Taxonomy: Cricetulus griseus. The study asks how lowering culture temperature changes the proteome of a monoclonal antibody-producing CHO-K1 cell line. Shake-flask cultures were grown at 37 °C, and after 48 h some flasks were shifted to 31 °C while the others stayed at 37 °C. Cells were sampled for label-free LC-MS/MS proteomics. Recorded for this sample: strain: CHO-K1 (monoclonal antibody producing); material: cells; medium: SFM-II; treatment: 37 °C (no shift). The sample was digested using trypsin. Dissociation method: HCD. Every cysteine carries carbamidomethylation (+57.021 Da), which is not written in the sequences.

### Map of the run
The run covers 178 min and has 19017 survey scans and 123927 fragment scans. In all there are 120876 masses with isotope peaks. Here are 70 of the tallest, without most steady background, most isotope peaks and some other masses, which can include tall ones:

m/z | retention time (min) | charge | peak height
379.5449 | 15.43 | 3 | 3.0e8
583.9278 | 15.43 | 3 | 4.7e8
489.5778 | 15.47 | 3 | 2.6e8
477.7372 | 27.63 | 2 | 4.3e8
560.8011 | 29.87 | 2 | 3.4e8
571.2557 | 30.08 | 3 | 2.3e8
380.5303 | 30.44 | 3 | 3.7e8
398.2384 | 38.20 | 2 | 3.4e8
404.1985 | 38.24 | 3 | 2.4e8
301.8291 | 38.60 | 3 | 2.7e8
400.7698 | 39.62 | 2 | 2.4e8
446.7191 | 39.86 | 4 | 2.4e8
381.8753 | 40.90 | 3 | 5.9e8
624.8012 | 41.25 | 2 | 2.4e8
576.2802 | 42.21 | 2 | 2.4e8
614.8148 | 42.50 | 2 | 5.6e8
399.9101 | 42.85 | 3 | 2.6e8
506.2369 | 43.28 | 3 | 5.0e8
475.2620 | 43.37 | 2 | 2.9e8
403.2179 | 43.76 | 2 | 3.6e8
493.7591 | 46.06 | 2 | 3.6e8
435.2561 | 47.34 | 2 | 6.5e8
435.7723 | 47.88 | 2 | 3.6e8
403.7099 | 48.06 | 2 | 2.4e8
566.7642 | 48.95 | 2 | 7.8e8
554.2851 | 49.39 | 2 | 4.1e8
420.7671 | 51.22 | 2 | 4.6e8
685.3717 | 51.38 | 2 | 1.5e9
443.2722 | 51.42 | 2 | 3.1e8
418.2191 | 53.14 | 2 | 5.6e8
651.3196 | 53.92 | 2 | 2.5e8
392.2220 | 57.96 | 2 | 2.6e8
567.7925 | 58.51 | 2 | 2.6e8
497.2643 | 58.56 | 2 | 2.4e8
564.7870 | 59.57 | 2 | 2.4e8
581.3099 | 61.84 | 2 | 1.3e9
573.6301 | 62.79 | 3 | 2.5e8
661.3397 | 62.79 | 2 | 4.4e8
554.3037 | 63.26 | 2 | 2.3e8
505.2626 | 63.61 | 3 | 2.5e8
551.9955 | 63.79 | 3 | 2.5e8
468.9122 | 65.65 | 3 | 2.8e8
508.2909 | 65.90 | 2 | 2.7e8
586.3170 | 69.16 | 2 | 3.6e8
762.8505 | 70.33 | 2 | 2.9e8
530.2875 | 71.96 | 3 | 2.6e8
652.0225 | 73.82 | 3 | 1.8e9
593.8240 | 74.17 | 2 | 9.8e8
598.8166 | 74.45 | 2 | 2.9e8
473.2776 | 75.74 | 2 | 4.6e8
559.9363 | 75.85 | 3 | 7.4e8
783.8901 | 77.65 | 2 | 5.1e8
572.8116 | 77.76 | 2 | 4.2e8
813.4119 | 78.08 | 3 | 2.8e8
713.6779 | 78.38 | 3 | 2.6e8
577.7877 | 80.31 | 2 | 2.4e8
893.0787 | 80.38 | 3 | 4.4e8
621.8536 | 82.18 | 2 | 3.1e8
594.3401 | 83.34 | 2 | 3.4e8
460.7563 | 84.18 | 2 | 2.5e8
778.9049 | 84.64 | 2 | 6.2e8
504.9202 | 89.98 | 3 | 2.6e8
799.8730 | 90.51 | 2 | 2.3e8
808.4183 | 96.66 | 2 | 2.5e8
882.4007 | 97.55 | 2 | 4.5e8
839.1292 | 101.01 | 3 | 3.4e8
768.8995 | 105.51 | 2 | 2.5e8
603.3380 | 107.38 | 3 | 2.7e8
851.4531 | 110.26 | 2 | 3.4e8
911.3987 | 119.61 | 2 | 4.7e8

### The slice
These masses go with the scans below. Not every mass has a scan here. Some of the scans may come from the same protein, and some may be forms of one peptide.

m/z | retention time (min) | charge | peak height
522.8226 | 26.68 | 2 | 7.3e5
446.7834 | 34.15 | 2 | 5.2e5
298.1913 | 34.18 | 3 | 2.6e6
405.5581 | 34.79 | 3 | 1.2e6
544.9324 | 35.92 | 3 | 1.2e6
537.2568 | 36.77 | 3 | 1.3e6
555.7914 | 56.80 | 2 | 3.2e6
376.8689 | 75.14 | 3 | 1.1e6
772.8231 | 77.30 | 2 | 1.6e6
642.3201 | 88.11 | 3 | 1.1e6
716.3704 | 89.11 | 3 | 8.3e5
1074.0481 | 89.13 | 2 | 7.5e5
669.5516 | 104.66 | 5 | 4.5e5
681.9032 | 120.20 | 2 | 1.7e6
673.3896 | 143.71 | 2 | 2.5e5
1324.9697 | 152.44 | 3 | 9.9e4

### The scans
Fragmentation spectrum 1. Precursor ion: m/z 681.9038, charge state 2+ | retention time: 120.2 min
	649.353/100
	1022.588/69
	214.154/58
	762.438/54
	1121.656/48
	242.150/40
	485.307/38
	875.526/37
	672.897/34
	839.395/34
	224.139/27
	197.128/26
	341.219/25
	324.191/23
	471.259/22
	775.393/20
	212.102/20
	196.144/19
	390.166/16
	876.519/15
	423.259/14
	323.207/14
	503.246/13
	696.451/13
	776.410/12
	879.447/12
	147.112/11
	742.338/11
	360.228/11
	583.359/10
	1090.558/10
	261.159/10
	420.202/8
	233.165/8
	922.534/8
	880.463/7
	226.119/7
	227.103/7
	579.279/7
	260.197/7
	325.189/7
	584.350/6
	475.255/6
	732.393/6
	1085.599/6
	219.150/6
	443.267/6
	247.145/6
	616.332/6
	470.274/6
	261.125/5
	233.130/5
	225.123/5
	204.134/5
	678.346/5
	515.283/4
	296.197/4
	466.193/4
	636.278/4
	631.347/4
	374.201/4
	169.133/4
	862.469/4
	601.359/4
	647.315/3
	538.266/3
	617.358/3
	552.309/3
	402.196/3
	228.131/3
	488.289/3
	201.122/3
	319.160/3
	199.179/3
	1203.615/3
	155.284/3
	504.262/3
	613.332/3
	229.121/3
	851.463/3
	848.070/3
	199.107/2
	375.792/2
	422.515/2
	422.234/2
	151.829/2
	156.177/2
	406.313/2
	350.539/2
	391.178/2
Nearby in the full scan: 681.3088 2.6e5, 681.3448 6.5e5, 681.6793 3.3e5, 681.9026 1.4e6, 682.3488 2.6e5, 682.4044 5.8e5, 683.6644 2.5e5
Ranking:
1. QLVFLLPEYLK, 0.99
Peak annotations: 649.353 y5 | 1022.588 y8 | 214.154 a2 | 762.438 y6 | 1121.656 y9 | 242.150 b2 | 875.526 y7 | 672.897 p-H2O(2+) | 224.139 b2-H2O | 341.219 b3 | 324.191 b3-NH3 | 471.259 b4-NH3 | 390.166 int PEY | 423.259 y3 | 323.207 b3-H2O | 503.246 int LPEY | 696.451 b6-H2O | 147.112 y1 | 360.228 int LVF | 583.359 b5-H2O | 261.159 int FL | 233.165 int FL-CO | 922.534 b8-H2O | 227.103 int PE | 260.197 y2 | 1085.599 b9-H2O | 219.150 int VF-CO | 247.145 int VF | 470.274 b4-H2O | 225.123 b2-NH3 | 631.347 y5-H2O | 488.289 b4 | 199.107 int PE-CO

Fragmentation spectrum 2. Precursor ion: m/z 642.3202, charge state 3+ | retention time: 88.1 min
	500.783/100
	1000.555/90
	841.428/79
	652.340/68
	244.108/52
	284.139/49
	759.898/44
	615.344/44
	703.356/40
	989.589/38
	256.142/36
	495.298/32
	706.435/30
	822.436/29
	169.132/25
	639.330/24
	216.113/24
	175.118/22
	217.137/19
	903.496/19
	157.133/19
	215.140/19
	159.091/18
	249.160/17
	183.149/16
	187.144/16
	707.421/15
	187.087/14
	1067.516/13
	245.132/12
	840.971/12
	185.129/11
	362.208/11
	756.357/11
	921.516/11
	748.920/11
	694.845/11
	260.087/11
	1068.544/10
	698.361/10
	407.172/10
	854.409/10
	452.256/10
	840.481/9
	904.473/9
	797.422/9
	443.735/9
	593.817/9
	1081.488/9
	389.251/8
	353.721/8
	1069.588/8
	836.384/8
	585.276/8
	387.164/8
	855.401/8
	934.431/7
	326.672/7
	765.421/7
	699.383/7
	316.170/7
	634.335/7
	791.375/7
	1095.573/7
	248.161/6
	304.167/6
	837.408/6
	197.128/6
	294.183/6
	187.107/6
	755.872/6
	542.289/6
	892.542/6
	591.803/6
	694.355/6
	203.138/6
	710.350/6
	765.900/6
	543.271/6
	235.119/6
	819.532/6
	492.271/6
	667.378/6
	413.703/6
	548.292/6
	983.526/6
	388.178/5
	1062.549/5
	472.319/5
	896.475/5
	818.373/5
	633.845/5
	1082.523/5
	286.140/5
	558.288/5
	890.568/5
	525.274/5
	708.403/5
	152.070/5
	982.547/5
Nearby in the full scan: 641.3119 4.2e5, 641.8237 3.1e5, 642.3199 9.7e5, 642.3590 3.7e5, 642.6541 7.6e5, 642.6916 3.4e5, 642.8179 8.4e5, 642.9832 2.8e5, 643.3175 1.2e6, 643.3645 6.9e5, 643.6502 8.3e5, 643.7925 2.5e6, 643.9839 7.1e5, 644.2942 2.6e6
Ranking:
1. GWYIQYIDRDPETIR, 0.99
Peak annotations: 841.428 y13(2+) | 244.108 b2 | 759.898 y12(2+) | 615.344 y5 | 703.356 y11(2+) | 639.330 y10(2+) | 216.113 a2 | 175.118 y1 | 159.091 immonium W | 694.845 y11-NH3(2+) | 407.172 b3 | 443.735 y7(2+) | 389.251 y3 | 387.164 int DRD | 694.355 y11-H2O(2+)

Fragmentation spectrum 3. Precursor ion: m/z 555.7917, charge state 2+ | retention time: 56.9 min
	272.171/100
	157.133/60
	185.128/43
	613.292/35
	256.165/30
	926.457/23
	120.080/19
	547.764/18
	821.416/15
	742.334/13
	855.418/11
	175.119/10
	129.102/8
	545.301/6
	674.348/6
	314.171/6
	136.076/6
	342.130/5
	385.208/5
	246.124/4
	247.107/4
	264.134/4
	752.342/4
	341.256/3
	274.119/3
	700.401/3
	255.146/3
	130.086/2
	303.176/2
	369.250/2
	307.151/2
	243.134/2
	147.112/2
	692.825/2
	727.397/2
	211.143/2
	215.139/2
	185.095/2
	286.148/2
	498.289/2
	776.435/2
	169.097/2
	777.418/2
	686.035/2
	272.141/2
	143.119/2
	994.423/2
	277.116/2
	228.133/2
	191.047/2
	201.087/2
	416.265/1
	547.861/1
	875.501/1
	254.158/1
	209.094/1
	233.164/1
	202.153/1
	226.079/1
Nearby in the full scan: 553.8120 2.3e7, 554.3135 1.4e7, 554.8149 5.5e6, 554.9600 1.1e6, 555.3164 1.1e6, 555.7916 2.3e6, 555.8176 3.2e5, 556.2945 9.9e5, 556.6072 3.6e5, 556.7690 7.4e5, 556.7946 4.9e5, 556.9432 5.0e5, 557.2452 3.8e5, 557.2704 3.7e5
Ranking:
1. AIALEPEDPR, 0.99
Peak annotations: 272.171 y2 | 157.133 a2 | 185.128 b2 | 613.292 y5 | 256.165 b3 | 926.457 y8 | 742.334 y6 | 855.418 y7 | 175.119 y1 | 314.171 int ALE | 342.130 int PED | 341.256 a4 | 255.146 y2-NH3 | 369.250 b4 | 307.151 y5(2+) | 243.134 int LE | 215.139 int LE-CO | 498.289 b5

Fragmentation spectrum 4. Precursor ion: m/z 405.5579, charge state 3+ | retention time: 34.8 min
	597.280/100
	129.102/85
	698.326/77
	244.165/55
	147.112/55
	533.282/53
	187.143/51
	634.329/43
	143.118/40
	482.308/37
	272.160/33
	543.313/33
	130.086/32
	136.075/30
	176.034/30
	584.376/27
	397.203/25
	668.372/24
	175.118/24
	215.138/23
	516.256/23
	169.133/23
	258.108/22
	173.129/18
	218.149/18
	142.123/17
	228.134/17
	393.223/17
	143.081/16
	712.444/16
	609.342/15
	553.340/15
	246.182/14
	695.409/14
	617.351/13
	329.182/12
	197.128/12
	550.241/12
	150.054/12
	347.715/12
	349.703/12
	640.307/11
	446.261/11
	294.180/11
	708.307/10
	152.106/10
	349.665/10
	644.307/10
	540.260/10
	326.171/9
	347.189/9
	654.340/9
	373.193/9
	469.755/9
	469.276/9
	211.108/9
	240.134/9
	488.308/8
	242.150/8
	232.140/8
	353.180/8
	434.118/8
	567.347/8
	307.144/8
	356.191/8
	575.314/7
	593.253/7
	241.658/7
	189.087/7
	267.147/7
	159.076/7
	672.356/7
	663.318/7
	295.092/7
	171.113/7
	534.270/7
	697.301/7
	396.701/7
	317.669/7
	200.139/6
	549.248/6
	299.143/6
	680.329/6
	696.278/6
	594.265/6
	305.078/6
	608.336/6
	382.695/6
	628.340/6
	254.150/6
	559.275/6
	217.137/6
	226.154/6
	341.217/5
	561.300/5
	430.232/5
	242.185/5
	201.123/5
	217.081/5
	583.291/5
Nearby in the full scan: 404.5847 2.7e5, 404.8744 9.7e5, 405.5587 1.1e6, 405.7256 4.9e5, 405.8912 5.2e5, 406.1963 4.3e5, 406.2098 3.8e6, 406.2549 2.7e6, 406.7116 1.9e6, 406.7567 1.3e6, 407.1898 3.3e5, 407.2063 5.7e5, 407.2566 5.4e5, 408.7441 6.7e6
Ranking:
1. LKVSDEPVEAK, 0.90
Peak annotations: 129.102 y1-H2O | 147.112 y1 | 272.160 b5(2+) | 543.313 b5 | 130.086 y1-NH3 | 218.149 y2 | 329.182 y3-H2O | 446.261 y4 | 347.189 y3 | 654.340 b6-H2O | 672.356 b6 | 200.139 y2-H2O | 242.185 b2 | 201.123 y2-NH3

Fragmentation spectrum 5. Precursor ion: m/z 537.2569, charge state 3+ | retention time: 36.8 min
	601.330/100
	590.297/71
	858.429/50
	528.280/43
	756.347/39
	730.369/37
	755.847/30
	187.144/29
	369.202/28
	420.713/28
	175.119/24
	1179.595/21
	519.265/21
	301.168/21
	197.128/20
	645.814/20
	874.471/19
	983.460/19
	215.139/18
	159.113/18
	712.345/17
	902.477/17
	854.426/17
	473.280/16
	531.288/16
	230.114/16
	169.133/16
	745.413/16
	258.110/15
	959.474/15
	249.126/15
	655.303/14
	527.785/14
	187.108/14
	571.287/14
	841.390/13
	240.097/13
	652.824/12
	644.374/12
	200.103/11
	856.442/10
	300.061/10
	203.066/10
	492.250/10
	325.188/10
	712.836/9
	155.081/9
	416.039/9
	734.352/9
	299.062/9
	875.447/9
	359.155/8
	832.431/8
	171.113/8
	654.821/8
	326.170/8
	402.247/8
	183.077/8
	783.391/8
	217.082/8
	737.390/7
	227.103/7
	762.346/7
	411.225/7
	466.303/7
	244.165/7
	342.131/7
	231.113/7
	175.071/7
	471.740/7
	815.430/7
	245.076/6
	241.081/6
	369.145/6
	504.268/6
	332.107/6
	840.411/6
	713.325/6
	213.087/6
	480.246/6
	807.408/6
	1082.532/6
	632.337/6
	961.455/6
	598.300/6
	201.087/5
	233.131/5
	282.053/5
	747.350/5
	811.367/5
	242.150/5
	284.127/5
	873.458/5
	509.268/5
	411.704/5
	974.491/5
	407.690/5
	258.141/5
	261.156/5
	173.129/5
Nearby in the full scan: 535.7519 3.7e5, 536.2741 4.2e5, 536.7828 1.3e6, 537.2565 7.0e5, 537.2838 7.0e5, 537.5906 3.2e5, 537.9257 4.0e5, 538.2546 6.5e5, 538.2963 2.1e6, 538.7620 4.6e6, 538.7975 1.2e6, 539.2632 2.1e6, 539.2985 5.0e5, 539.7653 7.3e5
Ranking:
1. VSDEPVEAKEDYTK, 0.99
Peak annotations: 590.297 y10(2+) | 756.347 b7 | 755.847 y13(2+) | 1179.595 y10 | 645.814 y11-H2O(2+) | 983.460 y8 | 159.113 a2 | 712.345 y12(2+) | 854.426 y7 | 655.303 y5 | 187.108 b2 | 654.821 y11(2+) | 326.170 int EPV | 783.391 y6 | 411.225 y3 | 342.131 int DEP | 332.107 int SDE | 1082.532 y9 | 747.350 y13-NH3(2+) | 284.127 b3-H2O

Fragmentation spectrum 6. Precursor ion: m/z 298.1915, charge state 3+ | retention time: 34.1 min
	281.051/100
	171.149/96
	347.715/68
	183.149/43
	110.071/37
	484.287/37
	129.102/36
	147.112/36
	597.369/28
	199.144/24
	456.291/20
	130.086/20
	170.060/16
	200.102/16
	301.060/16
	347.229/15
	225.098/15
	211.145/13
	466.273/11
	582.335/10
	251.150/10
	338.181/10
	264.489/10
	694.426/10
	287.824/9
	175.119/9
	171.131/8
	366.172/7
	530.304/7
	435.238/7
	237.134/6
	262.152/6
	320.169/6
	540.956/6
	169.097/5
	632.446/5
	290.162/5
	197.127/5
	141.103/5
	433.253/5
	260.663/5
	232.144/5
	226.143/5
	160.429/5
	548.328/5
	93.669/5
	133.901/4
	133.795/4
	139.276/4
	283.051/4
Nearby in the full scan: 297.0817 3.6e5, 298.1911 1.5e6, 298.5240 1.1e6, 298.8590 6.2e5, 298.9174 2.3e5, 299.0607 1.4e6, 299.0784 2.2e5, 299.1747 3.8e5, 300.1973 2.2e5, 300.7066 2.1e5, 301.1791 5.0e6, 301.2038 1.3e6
Ranking:
1. VVPLHSLK, 0.99
Peak annotations: 171.149 a2 | 347.715 y6(2+) | 183.149 int PL-CO | 110.071 immonium H | 484.287 y4 | 129.102 y1-H2O | 147.112 y1 | 597.369 y5 | 199.144 b2 | 130.086 y1-NH3 | 347.229 y3 | 225.098 int HS | 211.145 int PL | 466.273 y4-H2O | 251.150 int LH | 338.181 int LHS | 694.426 y6 | 320.169 int LHS-H2O | 197.127 int VP | 232.144 y6(3+)

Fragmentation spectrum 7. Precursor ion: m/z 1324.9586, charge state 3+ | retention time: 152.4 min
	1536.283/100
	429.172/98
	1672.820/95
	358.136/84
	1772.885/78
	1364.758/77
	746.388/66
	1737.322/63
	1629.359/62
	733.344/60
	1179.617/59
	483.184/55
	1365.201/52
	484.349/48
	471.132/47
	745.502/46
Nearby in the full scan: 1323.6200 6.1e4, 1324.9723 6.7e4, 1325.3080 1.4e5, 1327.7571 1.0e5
Ranking: unidentified

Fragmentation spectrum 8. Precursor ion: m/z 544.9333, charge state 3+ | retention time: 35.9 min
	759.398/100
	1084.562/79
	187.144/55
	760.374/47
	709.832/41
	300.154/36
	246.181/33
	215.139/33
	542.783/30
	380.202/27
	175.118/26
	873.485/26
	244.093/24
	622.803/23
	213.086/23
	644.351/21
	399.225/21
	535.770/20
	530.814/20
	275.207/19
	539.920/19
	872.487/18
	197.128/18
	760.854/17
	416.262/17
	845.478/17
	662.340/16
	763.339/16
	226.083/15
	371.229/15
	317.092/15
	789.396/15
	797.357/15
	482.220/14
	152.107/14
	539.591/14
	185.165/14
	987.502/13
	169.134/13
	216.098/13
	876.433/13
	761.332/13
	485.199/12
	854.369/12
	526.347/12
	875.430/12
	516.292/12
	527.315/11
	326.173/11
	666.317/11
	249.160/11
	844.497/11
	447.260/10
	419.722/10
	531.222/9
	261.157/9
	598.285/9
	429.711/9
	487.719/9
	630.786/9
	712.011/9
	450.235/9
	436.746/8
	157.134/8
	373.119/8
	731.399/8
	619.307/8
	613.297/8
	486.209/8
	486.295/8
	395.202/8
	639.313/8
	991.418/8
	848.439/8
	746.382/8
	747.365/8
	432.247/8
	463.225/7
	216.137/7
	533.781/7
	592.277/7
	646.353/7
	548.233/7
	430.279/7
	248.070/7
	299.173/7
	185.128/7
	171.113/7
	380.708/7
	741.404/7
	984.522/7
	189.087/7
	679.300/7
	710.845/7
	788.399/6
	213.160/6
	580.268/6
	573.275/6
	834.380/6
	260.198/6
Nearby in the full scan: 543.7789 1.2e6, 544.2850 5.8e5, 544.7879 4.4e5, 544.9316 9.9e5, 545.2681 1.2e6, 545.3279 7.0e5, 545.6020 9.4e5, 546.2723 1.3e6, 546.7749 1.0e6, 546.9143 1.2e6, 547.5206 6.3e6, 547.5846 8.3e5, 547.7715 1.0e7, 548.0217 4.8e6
Ranking:
1. LTSSCPDLPSQGDKK, 0.99
Peak annotations: 759.398 y7 | 1084.562 y10 | 187.144 a2 | 709.832 y13(2+) | 215.139 b2 | 542.783 y10(2+) | 380.202 y7(2+) | 622.803 y11(2+) | 275.207 y2 | 872.487 y8 | 197.128 b2-H2O | 662.340 y6 | 987.502 y9 | 485.199 int PSQGD | 666.317 y12(2+) | 447.260 y4 | 531.222 b5-H2O | 436.746 y8(2+) | 373.119 int CPD | 613.297 int PSQGDK | 533.781 y10-H2O(2+)

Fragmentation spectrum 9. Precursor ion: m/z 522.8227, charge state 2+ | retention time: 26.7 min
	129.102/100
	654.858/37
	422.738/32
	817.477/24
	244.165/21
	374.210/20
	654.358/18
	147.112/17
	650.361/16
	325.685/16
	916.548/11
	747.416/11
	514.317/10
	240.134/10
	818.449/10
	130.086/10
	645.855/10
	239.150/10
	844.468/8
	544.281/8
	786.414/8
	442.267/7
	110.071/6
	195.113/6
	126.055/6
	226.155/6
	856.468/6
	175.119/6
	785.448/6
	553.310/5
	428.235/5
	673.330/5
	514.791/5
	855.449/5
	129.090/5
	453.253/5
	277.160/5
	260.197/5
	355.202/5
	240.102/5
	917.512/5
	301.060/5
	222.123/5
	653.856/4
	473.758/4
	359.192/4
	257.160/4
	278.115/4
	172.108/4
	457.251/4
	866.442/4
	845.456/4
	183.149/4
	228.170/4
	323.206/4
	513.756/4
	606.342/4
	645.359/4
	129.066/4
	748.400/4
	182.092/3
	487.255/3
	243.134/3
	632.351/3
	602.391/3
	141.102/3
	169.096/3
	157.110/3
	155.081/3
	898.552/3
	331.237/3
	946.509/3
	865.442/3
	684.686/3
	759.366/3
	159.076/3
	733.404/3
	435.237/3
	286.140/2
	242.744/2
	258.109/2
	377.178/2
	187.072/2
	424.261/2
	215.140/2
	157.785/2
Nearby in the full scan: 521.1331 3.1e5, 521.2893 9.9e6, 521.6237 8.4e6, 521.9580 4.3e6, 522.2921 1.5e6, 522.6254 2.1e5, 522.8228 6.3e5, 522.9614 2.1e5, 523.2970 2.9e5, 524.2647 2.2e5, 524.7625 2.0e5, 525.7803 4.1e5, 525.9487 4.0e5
Ranking:
1. KVSQTVAALK, 0.90
Peak annotations: 129.102 y1-H2O | 817.477 y8 | 147.112 y1 | 916.548 y9 | 514.317 p-NH3(2+) | 130.086 y1-NH3 | 785.448 b8 | 260.197 y2 | 228.170 b2 | 602.391 y6 | 898.552 b9 | 331.237 y3

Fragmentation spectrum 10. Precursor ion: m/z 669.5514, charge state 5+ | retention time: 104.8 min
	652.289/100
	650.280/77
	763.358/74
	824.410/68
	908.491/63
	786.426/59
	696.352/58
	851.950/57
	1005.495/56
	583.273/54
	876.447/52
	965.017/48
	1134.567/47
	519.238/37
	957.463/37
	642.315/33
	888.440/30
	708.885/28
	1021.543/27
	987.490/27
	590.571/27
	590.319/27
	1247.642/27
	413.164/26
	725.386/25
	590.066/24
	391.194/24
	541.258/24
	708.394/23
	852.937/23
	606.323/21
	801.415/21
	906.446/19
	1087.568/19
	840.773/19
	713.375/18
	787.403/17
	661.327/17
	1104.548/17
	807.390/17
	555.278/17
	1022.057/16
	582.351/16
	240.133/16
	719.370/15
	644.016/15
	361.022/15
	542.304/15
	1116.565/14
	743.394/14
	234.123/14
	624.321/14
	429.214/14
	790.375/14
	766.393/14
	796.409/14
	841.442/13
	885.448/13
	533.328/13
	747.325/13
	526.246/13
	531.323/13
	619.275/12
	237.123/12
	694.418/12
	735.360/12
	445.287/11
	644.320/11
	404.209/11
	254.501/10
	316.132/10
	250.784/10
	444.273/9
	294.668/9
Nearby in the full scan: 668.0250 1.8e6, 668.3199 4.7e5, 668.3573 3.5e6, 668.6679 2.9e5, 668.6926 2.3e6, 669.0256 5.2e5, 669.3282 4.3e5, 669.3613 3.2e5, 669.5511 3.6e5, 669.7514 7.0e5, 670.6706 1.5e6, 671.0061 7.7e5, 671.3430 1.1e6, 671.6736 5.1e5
Ranking:
1. LPEADGIQYPSMLLLTADHDDRVVPLHSLK, 0.90
Peak annotations: 824.410 b8 | 908.491 y16(2+) | 786.426 y21(3+) | 696.352 b7 | 851.950 y15(2+) | 583.273 b6 | 965.017 y17(2+) | 987.490 b9 | 413.164 int PEAD | 708.394 y12(2+) | 801.415 y14(2+) | 840.773 y22(3+) | 807.390 b8-NH3 | 555.278 a6 | 582.351 y10(2+) | 429.214 int PSML | 526.246 b5 | 694.418 y6 | 316.132 int PSM

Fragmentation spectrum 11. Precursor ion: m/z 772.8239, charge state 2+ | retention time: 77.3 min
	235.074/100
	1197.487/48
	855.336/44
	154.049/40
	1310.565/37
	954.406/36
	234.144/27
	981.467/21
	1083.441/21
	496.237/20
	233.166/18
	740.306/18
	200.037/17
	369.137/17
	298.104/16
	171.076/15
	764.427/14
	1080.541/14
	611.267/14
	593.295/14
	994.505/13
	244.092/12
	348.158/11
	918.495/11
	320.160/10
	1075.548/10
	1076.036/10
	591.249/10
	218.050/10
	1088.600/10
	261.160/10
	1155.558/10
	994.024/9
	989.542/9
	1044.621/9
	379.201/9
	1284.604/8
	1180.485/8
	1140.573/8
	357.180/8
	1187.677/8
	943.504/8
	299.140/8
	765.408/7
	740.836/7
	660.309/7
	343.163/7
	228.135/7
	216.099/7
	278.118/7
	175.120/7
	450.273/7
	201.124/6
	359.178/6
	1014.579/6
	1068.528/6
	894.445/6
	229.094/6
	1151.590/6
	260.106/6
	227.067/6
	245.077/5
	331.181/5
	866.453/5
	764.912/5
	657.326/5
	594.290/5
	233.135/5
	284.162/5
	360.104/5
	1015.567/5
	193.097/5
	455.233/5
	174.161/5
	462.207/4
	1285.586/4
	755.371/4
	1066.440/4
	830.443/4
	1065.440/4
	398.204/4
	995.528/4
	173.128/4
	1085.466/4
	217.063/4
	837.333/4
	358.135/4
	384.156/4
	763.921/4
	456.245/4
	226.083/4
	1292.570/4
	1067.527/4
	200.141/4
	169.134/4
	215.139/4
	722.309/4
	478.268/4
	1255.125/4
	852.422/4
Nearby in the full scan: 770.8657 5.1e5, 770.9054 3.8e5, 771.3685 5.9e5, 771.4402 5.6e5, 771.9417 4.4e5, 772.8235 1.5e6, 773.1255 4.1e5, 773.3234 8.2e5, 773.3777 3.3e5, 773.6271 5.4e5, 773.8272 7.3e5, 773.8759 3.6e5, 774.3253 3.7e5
Ranking:
1. SM(+15.99)INEVDEDFDSK, 0.99
Peak annotations: 235.074 b2 | 1197.487 y10 | 855.336 y7 | 1310.565 y11 | 954.406 y8 | 234.144 y2 | 1083.441 y9 | 496.237 y4 | 740.306 y6 | 171.076 b2-CH4SO | 611.267 y5 | 244.092 int NE | 348.158 b3 | 320.160 a3 | 591.249 b5 | 343.163 int NEV | 228.135 int IN | 216.099 int NE-CO | 227.067 int DE-H2O | 245.077 int DE | 284.162 b3-CH4SO | 360.104 int DED | 462.207 b4 | 1066.440 y9-H2O+i | 1065.440 y9-H2O | 398.204 b4-CH4SO | 217.063 b2-H2O | 837.333 y7-H2O | 456.245 int INEV | 226.083 int NE-H2O | 1292.570 y11-H2O | 200.141 int IN-CO | 722.309 y6-H2O

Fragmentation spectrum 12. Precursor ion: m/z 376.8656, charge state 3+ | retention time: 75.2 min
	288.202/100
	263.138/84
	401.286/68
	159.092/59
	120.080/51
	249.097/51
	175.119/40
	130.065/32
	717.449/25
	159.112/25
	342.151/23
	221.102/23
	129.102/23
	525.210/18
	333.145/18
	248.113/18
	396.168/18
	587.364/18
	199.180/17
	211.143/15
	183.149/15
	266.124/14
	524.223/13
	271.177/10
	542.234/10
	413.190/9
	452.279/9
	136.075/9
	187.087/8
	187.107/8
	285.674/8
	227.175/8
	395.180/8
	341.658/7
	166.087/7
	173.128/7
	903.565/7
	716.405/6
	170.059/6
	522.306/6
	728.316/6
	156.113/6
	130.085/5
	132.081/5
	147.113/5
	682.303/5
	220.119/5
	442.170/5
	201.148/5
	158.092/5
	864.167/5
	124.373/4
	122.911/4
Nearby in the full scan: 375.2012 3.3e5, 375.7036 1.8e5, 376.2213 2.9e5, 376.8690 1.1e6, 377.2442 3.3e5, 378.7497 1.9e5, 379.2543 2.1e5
Ranking:
1. QHFEWLLR, 0.90
Peak annotations: 288.202 y2 | 401.286 y3 | 159.092 immonium W | 120.080 immonium F | 249.097 b2-NH3 | 175.119 y1 | 525.210 b4-NH3 | 248.113 b2-H2O | 396.168 b3-NH3 | 587.364 y4 | 199.180 int LL-CO | 266.124 b2 | 524.223 b4-H2O | 271.177 y2-NH3 | 542.234 b4 | 413.190 b3 | 285.674 y4-NH3(2+) | 227.175 int LL | 395.180 b3-H2O | 716.405 y5 | 728.316 b5 | 201.148 y3(2+) | 158.092 y1-NH3

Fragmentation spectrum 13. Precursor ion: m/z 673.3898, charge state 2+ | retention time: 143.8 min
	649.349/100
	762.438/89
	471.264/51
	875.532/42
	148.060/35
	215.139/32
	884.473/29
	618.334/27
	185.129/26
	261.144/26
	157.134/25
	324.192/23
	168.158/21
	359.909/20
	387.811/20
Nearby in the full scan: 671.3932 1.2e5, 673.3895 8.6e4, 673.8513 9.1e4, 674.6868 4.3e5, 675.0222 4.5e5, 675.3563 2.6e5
Relative to scan 1, this peptide measures about 17.03 Da lighter. The peaks in common include scan 1's y5, y6 and y7. Moved by the same mass: that scan's b3 to 324.192, b4 to 471.264.
Ranking:
1. (-17.03)-QLVFLLPEYLK, 0.90
Peak annotations: 649.349 y5 | 762.438 y6 | 471.264 b4 | 875.532 y7 | 324.192 b3

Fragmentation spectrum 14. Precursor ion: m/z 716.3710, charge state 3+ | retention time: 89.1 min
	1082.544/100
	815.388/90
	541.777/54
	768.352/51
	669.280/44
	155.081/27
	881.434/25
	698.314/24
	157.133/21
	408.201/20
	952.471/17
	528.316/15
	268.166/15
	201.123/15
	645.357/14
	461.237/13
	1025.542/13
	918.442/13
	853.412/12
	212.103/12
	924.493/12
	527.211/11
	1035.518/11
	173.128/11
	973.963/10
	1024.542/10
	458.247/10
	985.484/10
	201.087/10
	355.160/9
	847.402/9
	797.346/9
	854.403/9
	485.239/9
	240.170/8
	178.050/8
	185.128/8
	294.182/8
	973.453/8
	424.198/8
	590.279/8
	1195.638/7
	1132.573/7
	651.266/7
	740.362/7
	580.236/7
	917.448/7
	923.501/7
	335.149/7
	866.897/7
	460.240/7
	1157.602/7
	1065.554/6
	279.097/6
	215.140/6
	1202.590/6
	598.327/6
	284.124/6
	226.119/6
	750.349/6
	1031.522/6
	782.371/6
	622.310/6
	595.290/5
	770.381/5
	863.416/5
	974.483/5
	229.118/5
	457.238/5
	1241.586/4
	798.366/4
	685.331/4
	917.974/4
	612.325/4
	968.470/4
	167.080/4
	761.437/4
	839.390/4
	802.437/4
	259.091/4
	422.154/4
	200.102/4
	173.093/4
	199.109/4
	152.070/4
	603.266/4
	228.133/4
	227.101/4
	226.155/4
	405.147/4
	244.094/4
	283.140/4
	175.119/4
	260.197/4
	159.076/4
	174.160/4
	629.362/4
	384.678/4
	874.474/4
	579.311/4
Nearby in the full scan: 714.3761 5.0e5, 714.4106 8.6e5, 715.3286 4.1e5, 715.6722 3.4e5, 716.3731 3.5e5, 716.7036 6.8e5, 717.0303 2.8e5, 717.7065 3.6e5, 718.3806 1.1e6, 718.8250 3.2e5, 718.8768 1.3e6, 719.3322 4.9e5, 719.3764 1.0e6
Ranking:
1. AIPGEAGDAAVLPGLPQEGQEK, 0.90
Peak annotations: 1082.544 y10 | 815.388 y7 | 541.777 y10(2+) | 669.280 int PQEGQE | 157.133 a2 | 408.201 y7(2+) | 952.471 b11 | 268.166 int IPG | 461.237 y4 | 853.412 b10 | 527.211 int PGEAGD | 985.484 y9 | 355.160 int PQE | 185.128 b2 | 590.279 y5 | 1195.638 y11 | 1065.554 b12 | 598.327 y11(2+) | 284.124 int PGE | 782.371 b9 | 798.366 y7-NH3 | 968.470 y9-NH3 | 244.094 int AGD

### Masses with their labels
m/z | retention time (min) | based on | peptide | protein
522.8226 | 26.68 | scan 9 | KVSQTVAALK | Rnaseh2b
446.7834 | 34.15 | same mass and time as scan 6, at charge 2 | VVPLHSLK | Prep
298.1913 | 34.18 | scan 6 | VVPLHSLK | Prep
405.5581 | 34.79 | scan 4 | LKVSDEPVEAK | Rnaseh2b
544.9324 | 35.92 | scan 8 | LTSSCPDLPSQGDKK | Stx17
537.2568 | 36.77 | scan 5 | VSDEPVEAKEDYTK | Rnaseh2b
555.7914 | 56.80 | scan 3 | AIALEPEDPR | Rmdn3
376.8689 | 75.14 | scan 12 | QHFEWLLR | Prep
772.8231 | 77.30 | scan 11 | SM(+15.99)INEVDEDFDSK | Chymotrypsin-C-like protein (A0A061IEE2)
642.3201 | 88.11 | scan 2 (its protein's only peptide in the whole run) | GWYIQYIDRDPETIR | Kin (rests on one peptide)
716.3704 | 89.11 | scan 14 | AIPGEAGDAAVLPGLPQEGQEK | Rmdn3
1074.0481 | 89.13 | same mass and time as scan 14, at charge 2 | AIPGEAGDAAVLPGLPQEGQEK | Rmdn3
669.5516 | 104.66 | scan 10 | LPEADGIQYPSMLLLTADHDDRVVPLHSLK | Prep
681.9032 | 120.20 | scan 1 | QLVFLLPEYLK | Rnaseh2b
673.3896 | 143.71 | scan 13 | (-17.03)-QLVFLLPEYLK | Rnaseh2b
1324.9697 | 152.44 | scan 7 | no label | -

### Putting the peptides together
- Scans 1, 4, 5, 9 and 13: 4 peptides of Ribonuclease H2 subunit B (Rnaseh2b, A0A061IKH0). These scans cover residues 14-24, 166-175 and 245-260 of its 307 residues.
- Scans 3 and 14: 2 peptides of Regulator of microtubule dynamics protein 3 (Rmdn3, A0A8C2MC83). These scans cover residues 68-89 and 356-365 of its 471 residues.
- Scans 6, 10 and 12: 3 peptides of Prolyl endopeptidase (Prep, A0A9J7FDP9). These scans cover residues 635-642 and 651-680 of its 739 residues.